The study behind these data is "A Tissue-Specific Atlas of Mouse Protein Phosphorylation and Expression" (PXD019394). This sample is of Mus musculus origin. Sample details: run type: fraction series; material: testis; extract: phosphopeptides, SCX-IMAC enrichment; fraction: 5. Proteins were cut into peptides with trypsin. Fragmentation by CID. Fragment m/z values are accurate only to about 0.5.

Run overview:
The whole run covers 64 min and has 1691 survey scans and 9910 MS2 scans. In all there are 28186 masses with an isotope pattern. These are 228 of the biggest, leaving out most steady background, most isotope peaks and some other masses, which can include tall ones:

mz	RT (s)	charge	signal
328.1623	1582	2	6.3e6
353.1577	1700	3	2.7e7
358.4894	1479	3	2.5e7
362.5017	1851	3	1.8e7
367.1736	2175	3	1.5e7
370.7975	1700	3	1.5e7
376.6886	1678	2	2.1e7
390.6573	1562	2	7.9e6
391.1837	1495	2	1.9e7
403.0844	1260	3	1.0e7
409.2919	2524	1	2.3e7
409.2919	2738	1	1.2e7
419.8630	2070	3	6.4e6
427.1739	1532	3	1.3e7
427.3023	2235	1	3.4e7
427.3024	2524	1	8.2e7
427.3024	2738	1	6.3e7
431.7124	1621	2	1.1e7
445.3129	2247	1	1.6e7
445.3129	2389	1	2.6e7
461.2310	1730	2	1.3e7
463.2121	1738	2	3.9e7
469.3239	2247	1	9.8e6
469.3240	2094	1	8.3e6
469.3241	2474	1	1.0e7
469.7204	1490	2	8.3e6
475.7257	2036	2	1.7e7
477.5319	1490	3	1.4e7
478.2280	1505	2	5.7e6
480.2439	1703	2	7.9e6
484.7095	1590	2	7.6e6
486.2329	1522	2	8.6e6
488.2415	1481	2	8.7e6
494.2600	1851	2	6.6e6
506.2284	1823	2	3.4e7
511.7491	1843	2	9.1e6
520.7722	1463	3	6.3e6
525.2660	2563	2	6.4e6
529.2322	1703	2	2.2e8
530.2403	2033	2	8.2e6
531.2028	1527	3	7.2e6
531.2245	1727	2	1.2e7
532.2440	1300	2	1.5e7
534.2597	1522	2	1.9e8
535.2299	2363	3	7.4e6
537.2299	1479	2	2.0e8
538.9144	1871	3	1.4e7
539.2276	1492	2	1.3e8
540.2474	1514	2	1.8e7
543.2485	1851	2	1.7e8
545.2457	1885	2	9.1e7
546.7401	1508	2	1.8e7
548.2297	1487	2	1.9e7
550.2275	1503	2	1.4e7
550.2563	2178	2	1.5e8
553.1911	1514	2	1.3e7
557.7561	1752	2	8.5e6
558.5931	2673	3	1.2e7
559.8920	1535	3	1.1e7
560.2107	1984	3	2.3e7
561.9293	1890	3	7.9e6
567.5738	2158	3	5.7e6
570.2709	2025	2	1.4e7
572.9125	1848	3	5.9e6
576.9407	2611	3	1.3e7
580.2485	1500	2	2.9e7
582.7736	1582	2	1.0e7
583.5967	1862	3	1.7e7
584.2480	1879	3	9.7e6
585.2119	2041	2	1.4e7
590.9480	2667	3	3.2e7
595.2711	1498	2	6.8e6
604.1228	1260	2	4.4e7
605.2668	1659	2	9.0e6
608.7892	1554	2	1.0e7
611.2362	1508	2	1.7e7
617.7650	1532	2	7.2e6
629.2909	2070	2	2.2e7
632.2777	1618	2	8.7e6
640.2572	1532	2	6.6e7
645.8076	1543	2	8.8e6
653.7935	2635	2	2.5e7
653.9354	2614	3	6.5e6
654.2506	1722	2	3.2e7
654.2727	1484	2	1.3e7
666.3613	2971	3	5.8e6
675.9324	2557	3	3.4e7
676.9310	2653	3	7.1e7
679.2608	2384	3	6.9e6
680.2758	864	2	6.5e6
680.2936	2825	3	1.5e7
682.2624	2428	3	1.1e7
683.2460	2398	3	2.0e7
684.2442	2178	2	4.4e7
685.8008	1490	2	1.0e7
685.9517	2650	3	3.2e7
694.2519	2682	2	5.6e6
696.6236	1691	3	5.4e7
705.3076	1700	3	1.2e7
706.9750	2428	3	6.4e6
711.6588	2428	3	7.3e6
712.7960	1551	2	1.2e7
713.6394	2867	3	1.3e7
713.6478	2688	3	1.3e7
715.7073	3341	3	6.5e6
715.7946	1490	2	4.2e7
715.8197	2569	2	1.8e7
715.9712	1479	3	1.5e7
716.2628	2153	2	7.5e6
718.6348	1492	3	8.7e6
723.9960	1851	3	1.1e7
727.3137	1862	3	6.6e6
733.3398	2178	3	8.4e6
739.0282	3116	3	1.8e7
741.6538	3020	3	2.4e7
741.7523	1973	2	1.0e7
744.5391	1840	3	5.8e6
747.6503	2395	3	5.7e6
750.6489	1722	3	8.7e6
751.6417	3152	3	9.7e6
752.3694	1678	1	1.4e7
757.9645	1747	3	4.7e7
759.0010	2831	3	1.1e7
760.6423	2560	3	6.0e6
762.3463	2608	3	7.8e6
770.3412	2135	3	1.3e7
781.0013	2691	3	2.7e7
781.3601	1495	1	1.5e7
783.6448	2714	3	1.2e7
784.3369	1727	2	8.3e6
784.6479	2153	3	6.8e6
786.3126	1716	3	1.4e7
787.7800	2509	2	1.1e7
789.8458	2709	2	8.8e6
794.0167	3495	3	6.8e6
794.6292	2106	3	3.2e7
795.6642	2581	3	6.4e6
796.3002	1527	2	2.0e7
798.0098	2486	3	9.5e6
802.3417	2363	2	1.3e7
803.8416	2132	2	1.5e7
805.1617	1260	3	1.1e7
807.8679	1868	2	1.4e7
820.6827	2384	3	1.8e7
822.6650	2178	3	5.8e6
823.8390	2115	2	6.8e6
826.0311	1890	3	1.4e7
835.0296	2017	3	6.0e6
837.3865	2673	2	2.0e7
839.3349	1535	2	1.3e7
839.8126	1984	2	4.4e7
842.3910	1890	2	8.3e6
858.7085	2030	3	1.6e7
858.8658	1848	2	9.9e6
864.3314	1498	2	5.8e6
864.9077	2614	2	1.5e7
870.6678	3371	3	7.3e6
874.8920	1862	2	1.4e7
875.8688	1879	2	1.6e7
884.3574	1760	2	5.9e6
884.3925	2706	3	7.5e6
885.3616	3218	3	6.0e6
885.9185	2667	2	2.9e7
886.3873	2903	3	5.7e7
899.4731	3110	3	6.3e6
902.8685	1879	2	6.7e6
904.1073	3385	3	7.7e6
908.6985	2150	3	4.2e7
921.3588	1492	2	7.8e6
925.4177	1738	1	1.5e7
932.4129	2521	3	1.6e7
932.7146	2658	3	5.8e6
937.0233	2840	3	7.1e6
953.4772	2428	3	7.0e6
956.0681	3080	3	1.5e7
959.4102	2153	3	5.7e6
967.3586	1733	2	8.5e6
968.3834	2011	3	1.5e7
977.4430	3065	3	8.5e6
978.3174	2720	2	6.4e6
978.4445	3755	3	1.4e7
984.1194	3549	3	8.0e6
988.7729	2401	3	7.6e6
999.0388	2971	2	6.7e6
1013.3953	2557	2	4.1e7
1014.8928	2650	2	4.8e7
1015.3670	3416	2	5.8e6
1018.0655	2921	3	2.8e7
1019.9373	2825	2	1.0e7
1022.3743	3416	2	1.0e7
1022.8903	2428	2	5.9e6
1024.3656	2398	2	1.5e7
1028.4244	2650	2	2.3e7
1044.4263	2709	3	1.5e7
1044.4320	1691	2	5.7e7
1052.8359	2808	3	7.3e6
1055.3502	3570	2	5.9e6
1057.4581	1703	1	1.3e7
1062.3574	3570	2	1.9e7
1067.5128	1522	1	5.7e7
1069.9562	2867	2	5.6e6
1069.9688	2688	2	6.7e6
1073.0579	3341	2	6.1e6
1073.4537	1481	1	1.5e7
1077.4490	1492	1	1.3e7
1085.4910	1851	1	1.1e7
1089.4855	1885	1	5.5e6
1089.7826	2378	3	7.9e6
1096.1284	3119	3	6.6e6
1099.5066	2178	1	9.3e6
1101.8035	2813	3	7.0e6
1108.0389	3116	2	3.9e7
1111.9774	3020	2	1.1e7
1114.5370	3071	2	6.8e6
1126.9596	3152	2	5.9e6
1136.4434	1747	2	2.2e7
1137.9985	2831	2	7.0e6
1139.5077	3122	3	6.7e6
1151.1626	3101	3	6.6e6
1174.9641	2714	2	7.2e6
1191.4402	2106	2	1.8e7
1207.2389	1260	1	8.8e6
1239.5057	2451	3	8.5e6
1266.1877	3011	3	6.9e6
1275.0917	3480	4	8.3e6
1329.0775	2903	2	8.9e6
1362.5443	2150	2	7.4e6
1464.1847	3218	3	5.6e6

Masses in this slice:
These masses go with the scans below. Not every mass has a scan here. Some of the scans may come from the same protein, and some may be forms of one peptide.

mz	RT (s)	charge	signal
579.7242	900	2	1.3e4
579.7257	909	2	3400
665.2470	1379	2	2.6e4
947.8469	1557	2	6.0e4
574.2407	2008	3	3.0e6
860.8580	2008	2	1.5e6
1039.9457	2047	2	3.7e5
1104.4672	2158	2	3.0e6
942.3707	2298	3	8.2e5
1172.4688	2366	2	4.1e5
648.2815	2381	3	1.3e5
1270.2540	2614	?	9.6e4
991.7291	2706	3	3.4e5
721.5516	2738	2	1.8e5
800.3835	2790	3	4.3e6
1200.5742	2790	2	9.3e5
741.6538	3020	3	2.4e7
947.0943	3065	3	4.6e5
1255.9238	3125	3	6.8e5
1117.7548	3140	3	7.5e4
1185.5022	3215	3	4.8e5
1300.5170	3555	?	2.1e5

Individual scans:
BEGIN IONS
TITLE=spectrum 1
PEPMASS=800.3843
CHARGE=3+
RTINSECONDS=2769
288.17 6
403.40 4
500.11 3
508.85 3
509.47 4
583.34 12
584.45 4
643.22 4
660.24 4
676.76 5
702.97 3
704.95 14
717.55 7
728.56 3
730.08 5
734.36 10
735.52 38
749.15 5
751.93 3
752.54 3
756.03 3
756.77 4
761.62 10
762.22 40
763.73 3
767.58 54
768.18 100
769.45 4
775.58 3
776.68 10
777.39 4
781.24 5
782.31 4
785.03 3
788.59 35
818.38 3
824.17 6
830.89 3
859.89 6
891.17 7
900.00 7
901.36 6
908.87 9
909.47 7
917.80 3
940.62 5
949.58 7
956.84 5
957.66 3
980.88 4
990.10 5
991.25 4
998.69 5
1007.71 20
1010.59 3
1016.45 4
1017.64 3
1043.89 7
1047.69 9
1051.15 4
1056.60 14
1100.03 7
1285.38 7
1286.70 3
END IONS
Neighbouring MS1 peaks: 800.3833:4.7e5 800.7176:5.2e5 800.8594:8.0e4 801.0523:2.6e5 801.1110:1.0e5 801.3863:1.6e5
Sequences that fit: {"TVIRLPS[+79.9663]GSGPAS[+79.9663]PTTGSAVDIR": "65%", "TVIRLPSGS[+79.9663]GPAS[+79.9663]PTTGSAVDIR": "35%"}
Explained peaks, taking the likeliest candidate: 288.17 = y2+, 583.34 = b5+, 584.45 = b5+ 13C, 660.24 = y6+, 704.95 = y14++, 717.55 = y7+, 768.18 = precursor-H3PO4+++, 776.68 = y16++, 818.38 = y8+, 859.89 = y18-H3PO4++, 908.87 = y18++, 949.58 = b19++, 1007.71 = b21-H3PO4++, 1016.45 = y10+, 1047.69 = b21-H2O++ or b11-H3PO4+, 1051.15 = y21-H3PO4++, 1056.60 = b21++, 1100.03 = y21++

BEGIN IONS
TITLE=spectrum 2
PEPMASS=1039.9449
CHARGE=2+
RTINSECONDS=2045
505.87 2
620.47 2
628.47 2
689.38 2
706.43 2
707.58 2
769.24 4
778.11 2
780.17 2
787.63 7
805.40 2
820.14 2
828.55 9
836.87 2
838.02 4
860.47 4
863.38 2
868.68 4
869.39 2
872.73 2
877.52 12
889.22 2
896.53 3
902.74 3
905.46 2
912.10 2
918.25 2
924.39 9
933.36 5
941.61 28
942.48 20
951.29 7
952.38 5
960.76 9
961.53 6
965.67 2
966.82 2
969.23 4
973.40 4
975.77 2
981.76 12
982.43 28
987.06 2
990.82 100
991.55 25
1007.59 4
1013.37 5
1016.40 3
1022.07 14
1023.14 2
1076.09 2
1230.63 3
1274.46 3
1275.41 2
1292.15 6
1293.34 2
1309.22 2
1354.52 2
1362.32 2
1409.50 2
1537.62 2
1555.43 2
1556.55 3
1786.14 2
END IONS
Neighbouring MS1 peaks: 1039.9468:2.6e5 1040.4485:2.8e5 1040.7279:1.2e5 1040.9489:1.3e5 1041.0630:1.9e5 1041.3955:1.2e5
Sequences that fit: {"TGS[+79.9663]PTPSNQLNDS[+79.9663]PTFKK": "80%", "TGSPT[+79.9663]PSNQLNDS[+79.9663]PTFKK": "10%", "TGS[+79.9663]PTPSNQLNDSPT[+79.9663]FKK": "5%"}
Explained peaks, taking the likeliest candidate: 689.38 = y6-H3PO4+, 828.55 = y15-H3PO4++, 877.52 = y15++, 933.36 = b9-NH3+, 960.76 = y16++, 990.82 = precursor-H3PO4++, 1016.40 = y8+, 1274.46 = b12-H2O+, 1537.62 = y13-H2O+, 1556.55 = b14+

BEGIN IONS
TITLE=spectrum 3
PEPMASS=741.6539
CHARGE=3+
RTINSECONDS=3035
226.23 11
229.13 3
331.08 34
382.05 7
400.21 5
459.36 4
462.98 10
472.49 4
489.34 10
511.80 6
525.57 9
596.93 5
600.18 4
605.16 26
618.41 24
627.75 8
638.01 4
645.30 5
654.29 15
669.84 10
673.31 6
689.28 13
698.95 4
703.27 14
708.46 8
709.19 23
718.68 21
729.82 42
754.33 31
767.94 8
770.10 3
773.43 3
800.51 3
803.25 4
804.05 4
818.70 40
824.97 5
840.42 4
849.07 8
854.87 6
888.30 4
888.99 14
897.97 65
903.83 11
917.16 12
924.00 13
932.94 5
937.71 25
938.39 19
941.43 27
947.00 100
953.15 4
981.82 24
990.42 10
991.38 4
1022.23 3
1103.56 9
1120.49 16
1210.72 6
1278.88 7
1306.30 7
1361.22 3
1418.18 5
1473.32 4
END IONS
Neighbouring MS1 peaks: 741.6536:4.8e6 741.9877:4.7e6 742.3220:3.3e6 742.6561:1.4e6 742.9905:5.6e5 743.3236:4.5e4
Sequences that fit: {"SS[+79.9663]KAS[+79.9663]LGSLEGEVEAEASSPK": "40%", "S[+79.9663]SKAS[+79.9663]LGSLEGEVEAEASSPK": "20%", "S[+79.9663]S[+79.9663]KASLGSLEGEVEAEASSPK": "15%", "SS[+79.9663]KASLGS[+79.9663]LEGEVEAEASSPK": "10%"}
Explained peaks, taking the likeliest candidate: 226.23 = y2-H2O+, 331.08 = y3+, 400.21 = y4-H2O+, 459.36 = y9++, 489.34 = y5+, 511.80 = b10-H3PO4++, 605.16 = b12-H3PO4++, 618.41 = y6+, 673.31 = y13++, 689.28 = y7+, 703.27 = b13++, 709.19 = precursor-H3PO4+++, 718.68 = b14-H3PO4++, 754.33 = b15-H3PO4++, 767.94 = b14++, 800.51 = y8-H2O+, 803.25 = b15++, 818.70 = b16-H3PO4++ or y8+, 854.87 = b17-H3PO4++, 897.97 = b18-H3PO4++, 903.83 = b17++, 917.16 = y9+, 941.43 = b19-H3PO4++, 947.00 = b18++, 981.82 = b19-H2O++ or b19-NH3++, 990.42 = b19++ or b20-H3PO4++, 1103.56 = y11+, 1120.49 = b10+, 1306.30 = b12+

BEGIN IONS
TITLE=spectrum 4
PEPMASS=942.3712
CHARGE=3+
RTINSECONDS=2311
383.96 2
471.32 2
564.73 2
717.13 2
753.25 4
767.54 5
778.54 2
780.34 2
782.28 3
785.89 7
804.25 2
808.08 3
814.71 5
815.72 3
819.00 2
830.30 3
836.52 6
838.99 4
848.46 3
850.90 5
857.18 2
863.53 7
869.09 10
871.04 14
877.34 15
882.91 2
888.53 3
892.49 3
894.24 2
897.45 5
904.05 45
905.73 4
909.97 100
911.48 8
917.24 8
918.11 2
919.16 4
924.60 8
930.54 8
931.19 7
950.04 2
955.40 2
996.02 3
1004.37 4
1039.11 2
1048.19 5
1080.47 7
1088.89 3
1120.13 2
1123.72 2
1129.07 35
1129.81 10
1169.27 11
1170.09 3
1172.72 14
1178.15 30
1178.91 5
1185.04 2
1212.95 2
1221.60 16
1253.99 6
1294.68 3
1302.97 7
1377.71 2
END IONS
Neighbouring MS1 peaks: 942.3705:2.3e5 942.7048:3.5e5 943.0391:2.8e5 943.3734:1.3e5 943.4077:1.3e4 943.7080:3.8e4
Sequences that fit: {"GYYSPYSVSGSGSTAGS[+79.9663]RTGSRT[+79.9663]GS[+79.9663]R": "25%", "GYYSPYSVSGSGSTAGS[+79.9663]RT[+79.9663]GSRTGS[+79.9663]R": "15%", "GYYSPYSVSGSGSTAGSRT[+79.9663]GSRT[+79.9663]GS[+79.9663]R": "15%", "GYYSPYSVSGSGSTAGS[+79.9663]RTGS[+79.9663]RT[+79.9663]GSR": "10%"}
Explained peaks, taking the likeliest candidate: 471.32 = b4+, 767.54 = y13++, 782.28 = y7-H3PO4+, 869.09 = y24+++, 882.91 = y16++, 909.97 = precursor-H3PO4+++, 911.48 = y17++, 924.60 = b19-H3PO4++, 1048.19 = y20++, 1080.47 = y21-H3PO4++, 1129.81 = y21++, 1169.27 = y22-H2O++ or y22-NH3++, 1172.72 = y23-H3PO4++, 1178.15 = y22++, 1221.60 = y23++, 1253.99 = y24-H3PO4++, 1302.97 = y24++

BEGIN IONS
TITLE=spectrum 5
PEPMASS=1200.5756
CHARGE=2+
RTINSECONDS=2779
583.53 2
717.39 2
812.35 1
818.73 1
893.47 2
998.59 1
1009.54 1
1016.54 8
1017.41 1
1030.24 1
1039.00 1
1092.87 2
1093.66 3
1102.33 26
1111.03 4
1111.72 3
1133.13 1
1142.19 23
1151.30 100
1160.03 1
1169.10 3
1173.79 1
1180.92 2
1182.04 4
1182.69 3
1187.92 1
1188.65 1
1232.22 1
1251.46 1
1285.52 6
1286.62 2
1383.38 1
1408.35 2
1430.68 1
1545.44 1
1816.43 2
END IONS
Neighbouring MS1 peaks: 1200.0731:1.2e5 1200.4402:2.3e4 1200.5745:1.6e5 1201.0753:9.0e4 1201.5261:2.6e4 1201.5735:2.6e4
Sequences that fit: {"TVIRLPS[+79.9663]GSGPAS[+79.9663]PTTGSAVDIR picked at isotope +1": "40%", "TVIRLPSGS[+79.9663]GPAS[+79.9663]PTTGSAVDIR picked at isotope +1": "40%", "T[+79.9663]VIRLPSGSGPAS[+79.9663]PTTGSAVDIR picked at isotope +1": "5%"}
Explained peaks, taking the likeliest candidate: 717.39 = y7+, 893.47 = b9-H3PO4+, 1016.54 = y10+, 1017.41 = y10+ 13C, 1151.30 = precursor-H3PO4++, 1285.52 = b13-H3PO4+, 1286.62 = b13-H3PO4+ 13C

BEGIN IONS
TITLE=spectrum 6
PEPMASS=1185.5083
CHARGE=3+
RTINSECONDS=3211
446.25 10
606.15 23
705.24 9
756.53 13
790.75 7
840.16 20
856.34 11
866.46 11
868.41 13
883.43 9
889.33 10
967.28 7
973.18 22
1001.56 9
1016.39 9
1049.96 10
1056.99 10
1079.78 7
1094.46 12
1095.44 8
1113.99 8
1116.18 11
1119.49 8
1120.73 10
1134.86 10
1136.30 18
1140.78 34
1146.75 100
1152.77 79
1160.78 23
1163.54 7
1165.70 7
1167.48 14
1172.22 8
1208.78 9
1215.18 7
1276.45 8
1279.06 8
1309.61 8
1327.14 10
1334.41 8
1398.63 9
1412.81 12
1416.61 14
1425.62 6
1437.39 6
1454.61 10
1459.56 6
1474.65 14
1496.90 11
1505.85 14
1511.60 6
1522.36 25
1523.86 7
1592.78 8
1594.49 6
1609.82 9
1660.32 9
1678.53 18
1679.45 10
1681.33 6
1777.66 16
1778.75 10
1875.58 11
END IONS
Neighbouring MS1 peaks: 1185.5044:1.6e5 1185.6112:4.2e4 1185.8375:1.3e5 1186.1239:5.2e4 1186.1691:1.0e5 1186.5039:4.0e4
Sequences that fit: {"ITEWSLHNLGEELSS[+79.9663]VS[+79.9663]PSENSEYVC[+57.0215]SPSR picked at isotope +1": "50%", "ITEWSLHNLGEELS[+79.9663]SVS[+79.9663]PSENSEYVC[+57.0215]SPSR picked at isotope +1": "30%"}
Explained peaks, taking the likeliest candidate: 446.25 = y4+, 606.15 = y5+, 705.24 = y6+, 756.53 = y13++, 790.75 = y14-H3PO4++, 868.41 = y7+, 967.28 = y17-H3PO4++, 973.18 = y16++ or b17-H3PO4++, 1016.39 = y17++, 1094.46 = b9+, 1095.44 = b9+ 13C, 1113.99 = b19++ or y28+++, 1152.77 = precursor-H3PO4+++, 1279.06 = b22++, 1334.41 = b23-H2O++, 1412.81 = y24++, 1425.62 = b25-H3PO4++, 1474.65 = b25++, 1505.85 = b26-H3PO4++, 1511.60 = y13+, 1609.82 = b14+, 1678.53 = y14+, 1679.45 = y14+ 13C, 1681.33 = b29-H2O++, 1777.66 = y15+, 1778.75 = y15+ 13C

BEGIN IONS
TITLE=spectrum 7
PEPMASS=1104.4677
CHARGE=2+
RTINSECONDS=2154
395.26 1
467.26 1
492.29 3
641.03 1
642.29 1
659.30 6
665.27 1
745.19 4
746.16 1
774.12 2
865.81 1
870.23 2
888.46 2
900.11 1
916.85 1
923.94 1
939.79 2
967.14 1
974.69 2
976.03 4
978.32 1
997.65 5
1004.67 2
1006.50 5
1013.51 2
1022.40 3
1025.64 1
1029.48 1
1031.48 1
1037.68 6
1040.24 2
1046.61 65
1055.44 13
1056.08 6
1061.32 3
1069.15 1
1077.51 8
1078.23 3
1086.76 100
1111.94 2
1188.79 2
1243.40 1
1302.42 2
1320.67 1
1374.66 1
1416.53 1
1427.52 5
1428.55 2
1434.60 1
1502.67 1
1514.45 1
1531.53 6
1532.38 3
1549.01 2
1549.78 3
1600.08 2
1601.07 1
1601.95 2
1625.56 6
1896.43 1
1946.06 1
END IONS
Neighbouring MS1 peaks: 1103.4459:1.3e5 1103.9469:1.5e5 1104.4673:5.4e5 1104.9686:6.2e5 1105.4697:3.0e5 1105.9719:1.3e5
Sequences that fit: {"EKTGS[+79.9663]PTPSNQLNDS[+79.9663]PTFK": "70%", "EKT[+79.9663]GSPTPSNQLNDS[+79.9663]PTFK": "15%", "EKTGSPT[+79.9663]PSNQLNDS[+79.9663]PTFK": "10%"}
Explained peaks, taking the likeliest candidate: 492.29 = y4+, 659.30 = y5+, 888.46 = y7+, 976.03 = y17++, 1031.48 = y9-H3PO4+, 1055.44 = precursor-H3PO4++, 1061.32 = b10-H2O+, 1427.52 = y12+, 1428.55 = y12+ 13C, 1531.53 = b14-H2O+, 1532.38 = b14-H2O+ 13C, 1549.78 = b14+, 1625.56 = y14+

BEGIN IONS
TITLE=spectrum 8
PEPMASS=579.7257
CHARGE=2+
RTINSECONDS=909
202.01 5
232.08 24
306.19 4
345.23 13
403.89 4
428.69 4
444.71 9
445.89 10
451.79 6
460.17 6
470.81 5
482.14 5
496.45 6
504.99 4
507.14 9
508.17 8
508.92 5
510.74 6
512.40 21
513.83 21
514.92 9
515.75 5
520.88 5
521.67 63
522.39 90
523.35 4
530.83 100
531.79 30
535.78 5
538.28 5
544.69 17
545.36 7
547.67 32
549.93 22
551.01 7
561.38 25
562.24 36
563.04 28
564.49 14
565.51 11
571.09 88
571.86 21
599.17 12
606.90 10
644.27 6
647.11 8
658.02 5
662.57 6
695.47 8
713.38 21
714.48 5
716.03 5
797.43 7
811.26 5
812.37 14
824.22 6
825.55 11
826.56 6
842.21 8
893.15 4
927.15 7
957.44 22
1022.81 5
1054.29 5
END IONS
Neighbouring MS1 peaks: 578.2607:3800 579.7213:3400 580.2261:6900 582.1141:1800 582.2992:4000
Sequences that fit: {"NSDENSS[+79.9663]IGR": "85%", "NSDENS[+79.9663]SIGR": "10%"}
Explained peaks, taking the likeliest candidate: 202.01 = b2+, 232.08 = y2+, 345.23 = y3+, 512.40 = y4+, 513.83 = y9-H2O++, 530.83 = precursor-H3PO4++, 571.09 = precursor-H2O++, 599.17 = y5+, 647.11 = b6+, 713.38 = y6+, 714.48 = y6+ 13C, 842.21 = y7+, 927.15 = b8+, 957.44 = y8+

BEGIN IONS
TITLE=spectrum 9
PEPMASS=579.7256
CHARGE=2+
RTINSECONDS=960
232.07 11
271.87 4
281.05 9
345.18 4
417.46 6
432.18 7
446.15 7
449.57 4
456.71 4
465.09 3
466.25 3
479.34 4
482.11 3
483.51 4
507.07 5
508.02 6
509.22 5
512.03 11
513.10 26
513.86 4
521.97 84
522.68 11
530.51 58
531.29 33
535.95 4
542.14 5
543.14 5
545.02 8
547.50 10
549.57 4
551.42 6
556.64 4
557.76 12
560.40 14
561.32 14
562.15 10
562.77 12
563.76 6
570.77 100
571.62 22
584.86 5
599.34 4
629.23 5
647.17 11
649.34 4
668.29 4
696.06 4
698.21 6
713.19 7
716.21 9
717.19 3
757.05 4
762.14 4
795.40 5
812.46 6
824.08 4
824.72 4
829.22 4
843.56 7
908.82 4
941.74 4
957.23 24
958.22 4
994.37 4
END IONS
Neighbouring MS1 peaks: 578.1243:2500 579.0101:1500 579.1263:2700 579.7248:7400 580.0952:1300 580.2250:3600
The same precursor as scan 8. The peaks in common include scan 8's b6+, y2+, y3+, y4+, y5+, y6+ and y8+.
Sequences that fit: {"NSDENSS[+79.9663]IGR": "65%", "NSDENS[+79.9663]SIGR": "35%"}
Explained peaks, taking the likeliest candidate: 232.07 = y2+, 345.18 = y3+, 446.15 = b4+, 512.03 = y4+, 522.68 = y9++, 530.51 = precursor-H3PO4++, 542.14 = b5-H2O+, 570.77 = precursor-H2O++, 599.34 = y5+, 629.23 = b6-H2O+, 647.17 = b6+, 713.19 = y6+, 716.21 = b7-H3PO4+, 717.19 = b7-H3PO4+ 13C, 829.22 = b8-H3PO4+, 957.23 = y8+, 958.22 = y8+ 13C

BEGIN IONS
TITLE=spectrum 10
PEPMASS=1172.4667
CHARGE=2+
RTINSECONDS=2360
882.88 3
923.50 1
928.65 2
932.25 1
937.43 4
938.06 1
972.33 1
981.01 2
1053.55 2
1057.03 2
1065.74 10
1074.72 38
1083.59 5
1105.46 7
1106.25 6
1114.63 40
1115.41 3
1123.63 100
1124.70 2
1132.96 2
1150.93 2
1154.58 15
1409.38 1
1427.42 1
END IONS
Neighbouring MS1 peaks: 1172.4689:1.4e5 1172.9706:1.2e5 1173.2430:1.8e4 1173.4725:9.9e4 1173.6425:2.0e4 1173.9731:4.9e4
Sequences that fit: no peptide assigned

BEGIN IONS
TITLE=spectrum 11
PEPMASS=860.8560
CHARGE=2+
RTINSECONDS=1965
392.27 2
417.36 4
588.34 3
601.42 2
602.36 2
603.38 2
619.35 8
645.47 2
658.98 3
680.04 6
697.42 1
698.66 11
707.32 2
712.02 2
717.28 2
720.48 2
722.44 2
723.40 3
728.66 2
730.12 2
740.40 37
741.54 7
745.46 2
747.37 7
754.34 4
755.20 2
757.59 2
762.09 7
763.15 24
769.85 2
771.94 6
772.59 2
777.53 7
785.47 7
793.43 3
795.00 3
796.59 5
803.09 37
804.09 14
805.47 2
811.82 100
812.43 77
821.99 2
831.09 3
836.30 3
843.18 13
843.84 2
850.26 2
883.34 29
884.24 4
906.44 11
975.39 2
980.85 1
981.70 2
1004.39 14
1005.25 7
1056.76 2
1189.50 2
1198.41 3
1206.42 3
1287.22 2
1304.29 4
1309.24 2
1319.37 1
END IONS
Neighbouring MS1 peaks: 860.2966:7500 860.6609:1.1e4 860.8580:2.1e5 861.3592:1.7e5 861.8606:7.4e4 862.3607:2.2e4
Sequences that fit: {"LNGQHS[+79.9663]PS[+79.9663]PPEIER": "99%"}
Explained peaks: 417.36 = y3+, 619.35 = b6-H3PO4+, 698.66 = y12-H3PO4++, 717.28 = b6+, 723.40 = y6-NH3+, 740.40 = y6+, 741.54 = y6+ 13C, 747.37 = y12++, 811.82 = precursor-H3PO4++, 883.34 = b8-H3PO4+, 884.24 = b8-H3PO4+ 13C, 906.44 = y8-H3PO4+, 1004.39 = y8+, 1005.25 = y8+ 13C, 1206.42 = b11-H3PO4+, 1304.29 = b11+

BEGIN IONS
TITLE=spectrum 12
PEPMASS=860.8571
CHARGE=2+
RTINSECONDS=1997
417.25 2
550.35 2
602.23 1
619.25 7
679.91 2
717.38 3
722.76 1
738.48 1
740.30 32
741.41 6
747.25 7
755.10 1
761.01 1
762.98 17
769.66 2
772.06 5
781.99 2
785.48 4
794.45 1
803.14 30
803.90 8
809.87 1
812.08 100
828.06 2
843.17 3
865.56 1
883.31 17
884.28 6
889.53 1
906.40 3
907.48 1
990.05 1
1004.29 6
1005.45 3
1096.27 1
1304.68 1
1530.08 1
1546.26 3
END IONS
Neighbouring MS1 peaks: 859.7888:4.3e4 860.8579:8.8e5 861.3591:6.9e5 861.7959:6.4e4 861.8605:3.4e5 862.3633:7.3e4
Same precursor as scan 11. The peaks in common include scan 11's b6+, y3+, y6+, y8+ and y12++.
Sequences that fit: {"LNGQHS[+79.9663]PS[+79.9663]PPEIER": "99%"}
Explained peaks: 417.25 = y3+, 550.35 = b5+, 619.25 = b6-H3PO4+, 717.38 = b6+, 740.30 = y6+, 741.41 = y6+ 13C, 747.25 = y12++, 812.08 = precursor-H3PO4++, 883.31 = b8-H3PO4+, 884.28 = b8-H3PO4+ 13C, 906.40 = y8-H3PO4+, 907.48 = y8-H3PO4+ 13C, 1004.29 = y8+, 1005.45 = y8+ 13C

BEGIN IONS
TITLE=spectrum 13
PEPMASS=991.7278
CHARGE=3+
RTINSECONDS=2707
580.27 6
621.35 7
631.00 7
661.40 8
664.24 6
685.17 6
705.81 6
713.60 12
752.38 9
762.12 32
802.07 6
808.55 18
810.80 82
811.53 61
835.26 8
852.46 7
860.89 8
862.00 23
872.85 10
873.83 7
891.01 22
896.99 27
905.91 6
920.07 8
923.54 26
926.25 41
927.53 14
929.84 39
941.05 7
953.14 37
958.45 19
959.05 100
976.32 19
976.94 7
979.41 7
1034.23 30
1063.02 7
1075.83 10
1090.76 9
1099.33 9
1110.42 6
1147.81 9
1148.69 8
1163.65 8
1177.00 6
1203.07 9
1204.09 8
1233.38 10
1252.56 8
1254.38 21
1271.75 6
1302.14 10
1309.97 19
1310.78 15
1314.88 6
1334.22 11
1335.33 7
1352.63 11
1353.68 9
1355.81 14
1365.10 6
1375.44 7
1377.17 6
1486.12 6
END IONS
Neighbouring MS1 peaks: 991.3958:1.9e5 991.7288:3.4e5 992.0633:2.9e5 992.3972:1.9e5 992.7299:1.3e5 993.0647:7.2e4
Sequences that fit: {"SVS[+79.9663]PVQDLDDDTPPS[+79.9663]PAHSDMPYDAR picked at isotope +1": "40%", "S[+79.9663]VSPVQDLDDDTPPS[+79.9663]PAHSDMPYDAR picked at isotope +1": "20%", "SVS[+79.9663]PVQDLDDDTPPSPAHS[+79.9663]DMPYDAR picked at isotope +1": "20%", "S[+79.9663]VSPVQDLDDDTPPSPAHS[+79.9663]DMPYDAR picked at isotope +1": "10%"}
Explained peaks, taking the likeliest candidate: 580.27 = b6-H3PO4+, 621.35 = y5+, 713.60 = y13-H3PO4++ or y12++, 752.38 = y6+, 762.12 = y13++ or y14-H3PO4++, 810.80 = y14++, 852.46 = y15-H2O++, 896.99 = b16-H2O++ or y24-H3PO4+++, 905.91 = b16++, 923.54 = b9-H3PO4+ or y24-H2O+++, 927.53 = y17-H3PO4++, 929.84 = y24+++ or y25-H3PO4+++, 959.05 = precursor-H3PO4+++, 976.32 = y17++, 1034.23 = y18++, 1090.76 = y19++, 1147.81 = y20++, 1203.07 = y21-H2O++, 1233.38 = b11-H2O+, 1252.56 = y22-H2O++, 1309.97 = y23++, 1314.88 = b24-H3PO4++, 1352.63 = b12+, 1353.68 = b12+ 13C

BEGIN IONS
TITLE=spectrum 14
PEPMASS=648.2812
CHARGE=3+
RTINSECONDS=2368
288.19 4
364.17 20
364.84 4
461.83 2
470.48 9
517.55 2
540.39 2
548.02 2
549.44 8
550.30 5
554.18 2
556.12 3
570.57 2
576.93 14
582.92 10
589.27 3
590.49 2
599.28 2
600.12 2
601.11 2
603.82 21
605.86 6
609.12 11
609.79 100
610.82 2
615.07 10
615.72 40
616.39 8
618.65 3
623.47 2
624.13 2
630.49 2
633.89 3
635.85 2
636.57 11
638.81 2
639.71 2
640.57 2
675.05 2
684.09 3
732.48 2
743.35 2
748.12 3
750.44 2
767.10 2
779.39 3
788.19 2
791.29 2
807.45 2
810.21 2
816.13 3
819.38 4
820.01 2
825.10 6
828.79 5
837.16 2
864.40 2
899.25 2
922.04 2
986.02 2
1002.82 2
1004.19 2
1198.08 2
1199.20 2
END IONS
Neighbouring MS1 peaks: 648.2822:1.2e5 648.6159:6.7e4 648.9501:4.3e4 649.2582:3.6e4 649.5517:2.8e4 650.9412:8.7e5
Sequences that fit: {"VPS[+79.9663]DSS[+79.9663]LGTPDGRPELR": "40%", "VPSDS[+79.9663]S[+79.9663]LGTPDGRPELR": "25%", "VPS[+79.9663]DS[+79.9663]SLGTPDGRPELR": "15%", "VPS[+79.9663]DSSLGT[+79.9663]PDGRPELR": "10%"}
Explained peaks, taking the likeliest candidate: 288.19 = y2+, 364.17 = b3+, 470.48 = y8++, 540.39 = y10-H2O++, 549.44 = y10++, 576.93 = y15-H2O+++, 582.92 = y15+++ or y16-H3PO4+++, 605.86 = y11++, 609.12 = b11++, 615.72 = precursor-H3PO4+++, 684.09 = y13-H3PO4++, 779.39 = b15-H3PO4++, 819.38 = b15-H2O++, 825.10 = y15-H3PO4++

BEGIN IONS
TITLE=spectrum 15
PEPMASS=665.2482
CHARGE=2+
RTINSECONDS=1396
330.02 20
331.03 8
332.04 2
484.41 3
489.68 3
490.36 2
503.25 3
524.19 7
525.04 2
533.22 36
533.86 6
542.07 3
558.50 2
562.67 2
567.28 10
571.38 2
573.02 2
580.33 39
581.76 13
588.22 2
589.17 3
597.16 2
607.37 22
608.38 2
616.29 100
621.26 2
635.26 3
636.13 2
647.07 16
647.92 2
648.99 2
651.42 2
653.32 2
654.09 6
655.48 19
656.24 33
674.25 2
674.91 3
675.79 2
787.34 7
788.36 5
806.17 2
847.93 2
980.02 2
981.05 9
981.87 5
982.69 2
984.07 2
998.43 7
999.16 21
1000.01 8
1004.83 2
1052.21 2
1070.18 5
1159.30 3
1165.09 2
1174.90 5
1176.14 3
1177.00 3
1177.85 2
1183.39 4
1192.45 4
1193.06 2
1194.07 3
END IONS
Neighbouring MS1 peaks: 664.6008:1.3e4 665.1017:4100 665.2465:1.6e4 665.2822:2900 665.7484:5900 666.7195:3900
Sequences that fit: {"S[+79.9663]PSHS[+79.9663]GNAGDLK": "60%", "SPS[+79.9663]HS[+79.9663]GNAGDLK": "25%", "S[+79.9663]PS[+79.9663]HSGNAGDLK": "10%"}
Explained peaks, taking the likeliest candidate: 484.41 = y10-H3PO4++, 489.68 = y9++, 503.25 = y5+, 533.22 = y10++, 581.76 = y11++, 616.29 = precursor-H3PO4++, 674.25 = y7+, 1070.18 = b10+, 1183.39 = b11+

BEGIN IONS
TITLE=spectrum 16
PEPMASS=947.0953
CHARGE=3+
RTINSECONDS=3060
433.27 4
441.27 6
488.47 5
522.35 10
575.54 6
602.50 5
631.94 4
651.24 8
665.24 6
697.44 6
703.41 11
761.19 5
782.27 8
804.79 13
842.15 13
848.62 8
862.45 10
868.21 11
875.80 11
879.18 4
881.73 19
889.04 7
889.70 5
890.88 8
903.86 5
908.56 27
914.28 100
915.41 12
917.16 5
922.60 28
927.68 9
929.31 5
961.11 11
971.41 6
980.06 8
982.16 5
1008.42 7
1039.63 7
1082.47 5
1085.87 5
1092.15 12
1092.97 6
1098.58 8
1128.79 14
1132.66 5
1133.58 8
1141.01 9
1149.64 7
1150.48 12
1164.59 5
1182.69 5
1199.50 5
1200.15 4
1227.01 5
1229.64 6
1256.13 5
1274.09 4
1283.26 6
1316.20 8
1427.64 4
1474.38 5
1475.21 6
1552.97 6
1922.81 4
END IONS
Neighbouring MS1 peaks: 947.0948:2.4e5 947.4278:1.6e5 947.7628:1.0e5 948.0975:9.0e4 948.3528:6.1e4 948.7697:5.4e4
Sequences that fit: {"TPELVELS[+79.9663]S[+79.9663]DSEELGPYEKVETVK picked at isotope +1": "70%", "TPELVELS[+79.9663]SDS[+79.9663]EELGPYEKVETVK picked at isotope +1": "10%", "TPELVELSS[+79.9663]DS[+79.9663]EELGPYEKVETVK picked at isotope +1": "5%"}
Explained peaks, taking the likeliest candidate: 441.27 = b4+, 522.35 = b5-H2O+, 631.94 = y11++, 651.24 = b6-H2O+, 703.41 = y6+, 782.27 = b7+, 804.79 = y14++, 914.28 = precursor-H3PO4+++, 922.60 = b16++, 980.06 = y17-H3PO4++, 1141.01 = y19-H2O++, 1150.48 = y20-H3PO4++ or y19++, 1199.50 = y20++, 1256.13 = y21++

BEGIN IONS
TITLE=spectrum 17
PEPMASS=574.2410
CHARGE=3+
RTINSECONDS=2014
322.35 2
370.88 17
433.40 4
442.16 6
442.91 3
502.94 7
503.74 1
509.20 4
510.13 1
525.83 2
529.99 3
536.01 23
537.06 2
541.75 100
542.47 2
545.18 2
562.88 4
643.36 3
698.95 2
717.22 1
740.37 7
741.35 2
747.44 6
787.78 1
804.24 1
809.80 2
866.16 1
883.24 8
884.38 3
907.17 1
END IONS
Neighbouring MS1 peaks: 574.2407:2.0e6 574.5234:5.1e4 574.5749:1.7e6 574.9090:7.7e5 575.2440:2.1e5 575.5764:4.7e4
Sequences that fit: {"LNGQHS[+79.9663]PS[+79.9663]PPEIER": "99%"}
Explained peaks: 370.88 = y6++, 442.16 = b8-H3PO4++, 502.94 = y8++, 541.75 = precursor-H3PO4+++, 643.36 = y5+, 740.37 = y6+, 741.35 = y6+ 13C, 747.44 = y12++, 883.24 = b8-H3PO4+, 884.38 = b8-H3PO4+ 13C

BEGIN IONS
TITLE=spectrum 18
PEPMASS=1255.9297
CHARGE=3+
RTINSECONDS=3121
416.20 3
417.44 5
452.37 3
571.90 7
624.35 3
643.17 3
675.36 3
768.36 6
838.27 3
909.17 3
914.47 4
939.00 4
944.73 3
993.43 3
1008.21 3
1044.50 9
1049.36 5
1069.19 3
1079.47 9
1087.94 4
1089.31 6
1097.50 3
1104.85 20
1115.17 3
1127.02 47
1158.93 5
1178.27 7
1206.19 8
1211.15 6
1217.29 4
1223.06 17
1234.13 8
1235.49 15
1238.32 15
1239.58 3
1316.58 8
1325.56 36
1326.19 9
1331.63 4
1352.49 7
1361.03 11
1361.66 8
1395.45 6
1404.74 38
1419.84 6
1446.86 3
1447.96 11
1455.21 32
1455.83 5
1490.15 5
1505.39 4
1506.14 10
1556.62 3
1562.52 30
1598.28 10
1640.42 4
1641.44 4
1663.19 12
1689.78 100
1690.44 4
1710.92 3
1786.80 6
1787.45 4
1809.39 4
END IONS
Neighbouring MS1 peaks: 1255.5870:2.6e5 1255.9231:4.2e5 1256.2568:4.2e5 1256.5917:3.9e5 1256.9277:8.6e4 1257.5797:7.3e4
Sequences that fit: {"SSVLPSALTTSAPSSAVSVVSSVDPTHASDTGGES[+79.9663]PGSR picked at isotope +1": "70%", "SSVLPSALTTSAPSSAVSVVSSVDPTHASDT[+79.9663]GGESPGSR picked at isotope +1": "5%"}
Explained peaks, taking the likeliest candidate: 416.20 = y4+, 624.35 = b7-H2O+, 768.36 = y15++, 1044.50 = b11+, 1097.50 = b12-H2O+, 1104.85 = y22++, 1127.02 = y35+++, 1223.06 = precursor-H3PO4+++, 1239.58 = y13-H3PO4+, 1316.58 = y27-H2O++, 1325.56 = y27++, 1361.03 = y28++, 1404.74 = y29++, 1419.84 = b30++, 1455.21 = y30++, 1506.14 = y31++, 1556.62 = b17+, 1562.52 = y32++, 1689.78 = y35++

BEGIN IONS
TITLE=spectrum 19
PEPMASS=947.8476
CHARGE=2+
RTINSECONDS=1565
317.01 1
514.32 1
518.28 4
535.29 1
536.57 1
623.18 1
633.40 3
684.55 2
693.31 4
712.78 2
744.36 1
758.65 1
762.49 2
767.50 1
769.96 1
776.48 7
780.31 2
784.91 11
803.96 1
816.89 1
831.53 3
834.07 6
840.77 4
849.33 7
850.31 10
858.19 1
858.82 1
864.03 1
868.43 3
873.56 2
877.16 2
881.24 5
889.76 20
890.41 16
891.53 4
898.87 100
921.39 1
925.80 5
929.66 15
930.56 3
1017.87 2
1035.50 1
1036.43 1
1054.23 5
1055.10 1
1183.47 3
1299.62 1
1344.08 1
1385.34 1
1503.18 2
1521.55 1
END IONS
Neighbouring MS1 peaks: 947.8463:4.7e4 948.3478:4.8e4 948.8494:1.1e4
Sequences that fit: {"[+42.0106]-ADNS[+79.9663]SDEYEEDNKEK": "80%", "[+42.0106]-ADNSS[+79.9663]DEYEEDNKEK": "20%"}
Explained peaks, taking the likeliest candidate: 518.28 = y4+, 633.40 = y5+, 693.31 = y11++, 762.49 = y6+, 784.91 = y13-H3PO4++, 834.07 = y13++, 898.87 = precursor-H3PO4++, 1183.47 = y9+, 1521.55 = b13-H3PO4+

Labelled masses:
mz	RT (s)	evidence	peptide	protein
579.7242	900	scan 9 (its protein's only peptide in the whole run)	NSDENSS[+79.9663]IGR (site uncertain)	Lrba (rests on one peptide)
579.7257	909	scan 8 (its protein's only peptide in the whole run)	NSDENSS[+79.9663]IGR (site uncertain)	Lrba (rests on one peptide)
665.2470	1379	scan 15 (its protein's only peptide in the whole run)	S[+79.9663]PSHS[+79.9663]GNAGDLK (site uncertain)	Bicc1 (rests on one peptide)
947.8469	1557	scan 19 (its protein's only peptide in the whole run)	[+42.0106]-ADNS[+79.9663]SDEYEEDNKEK (site uncertain)	Ift46 (rests on one peptide)
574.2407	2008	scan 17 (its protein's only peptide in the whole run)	LNGQHS[+79.9663]PS[+79.9663]PPEIER	Rbm46 (rests on one peptide)
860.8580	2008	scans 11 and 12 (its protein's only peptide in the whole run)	LNGQHS[+79.9663]PS[+79.9663]PPEIER	Rbm46 (rests on one peptide)
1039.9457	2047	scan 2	TGS[+79.9663]PTPSNQLNDS[+79.9663]PTFKK (site uncertain)	Setd2
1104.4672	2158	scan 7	EKTGS[+79.9663]PTPSNQLNDS[+79.9663]PTFK (site uncertain)	Setd2
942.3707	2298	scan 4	GYYSPYSVSGSGSTAGS[+79.9663]RTGSRT[+79.9663]GS[+79.9663]R (only a guess)	Plec, if the peptide is right
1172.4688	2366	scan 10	unassigned	-
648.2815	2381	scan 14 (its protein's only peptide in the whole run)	VPS[+79.9663]DSS[+79.9663]LGTPDGRPELR (site uncertain)	Trip10 (rests on one peptide)
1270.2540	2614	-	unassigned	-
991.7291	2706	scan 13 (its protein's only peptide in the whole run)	SVS[+79.9663]PVQDLDDDTPPS[+79.9663]PAHSDMPYDAR picked at isotope +1 (site uncertain)	Foxn3 (rests on one peptide)
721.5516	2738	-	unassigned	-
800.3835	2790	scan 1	TVIRLPS[+79.9663]GSGPAS[+79.9663]PTTGSAVDIR (site uncertain)	Ahnak
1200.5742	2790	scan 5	TVIRLPS[+79.9663]GSGPAS[+79.9663]PTTGSAVDIR picked at isotope +1 (site uncertain)	Ahnak
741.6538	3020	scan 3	SS[+79.9663]KAS[+79.9663]LGSLEGEVEAEASSPK (site uncertain)	Ahnak
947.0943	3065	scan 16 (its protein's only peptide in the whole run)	TPELVELS[+79.9663]S[+79.9663]DSEELGPYEKVETVK picked at isotope +1 (site uncertain)	Topors (rests on one peptide)
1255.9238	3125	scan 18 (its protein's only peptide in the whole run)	SSVLPSALTTSAPSSAVSVVSSVDPTHASDTGGES[+79.9663]PGSR picked at isotope +1 (uncertain)	Lrba, if the peptide is right (rests on one peptide)
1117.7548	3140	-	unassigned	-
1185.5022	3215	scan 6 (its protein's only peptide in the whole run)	ITEWSLHNLGEELSS[+79.9663]VS[+79.9663]PSENSEYVC[+57.0215]SPSR picked at isotope +1 (site uncertain)	Ccdc18 (rests on one peptide)
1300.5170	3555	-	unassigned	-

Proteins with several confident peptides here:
- Scans 1, 3 and 5: 2 peptides of AHNAK nucleoprotein (Ahnak, E9Q616). These scans cover residues 205-227 and 5518-5538 of its 5656 residues.
- Scans 2 and 7: 2 peptides of Histone-lysine N-methyltransferase SETD2 (Setd2, E9Q5F9). These scans cover residues 610-629 of its 2537 residues.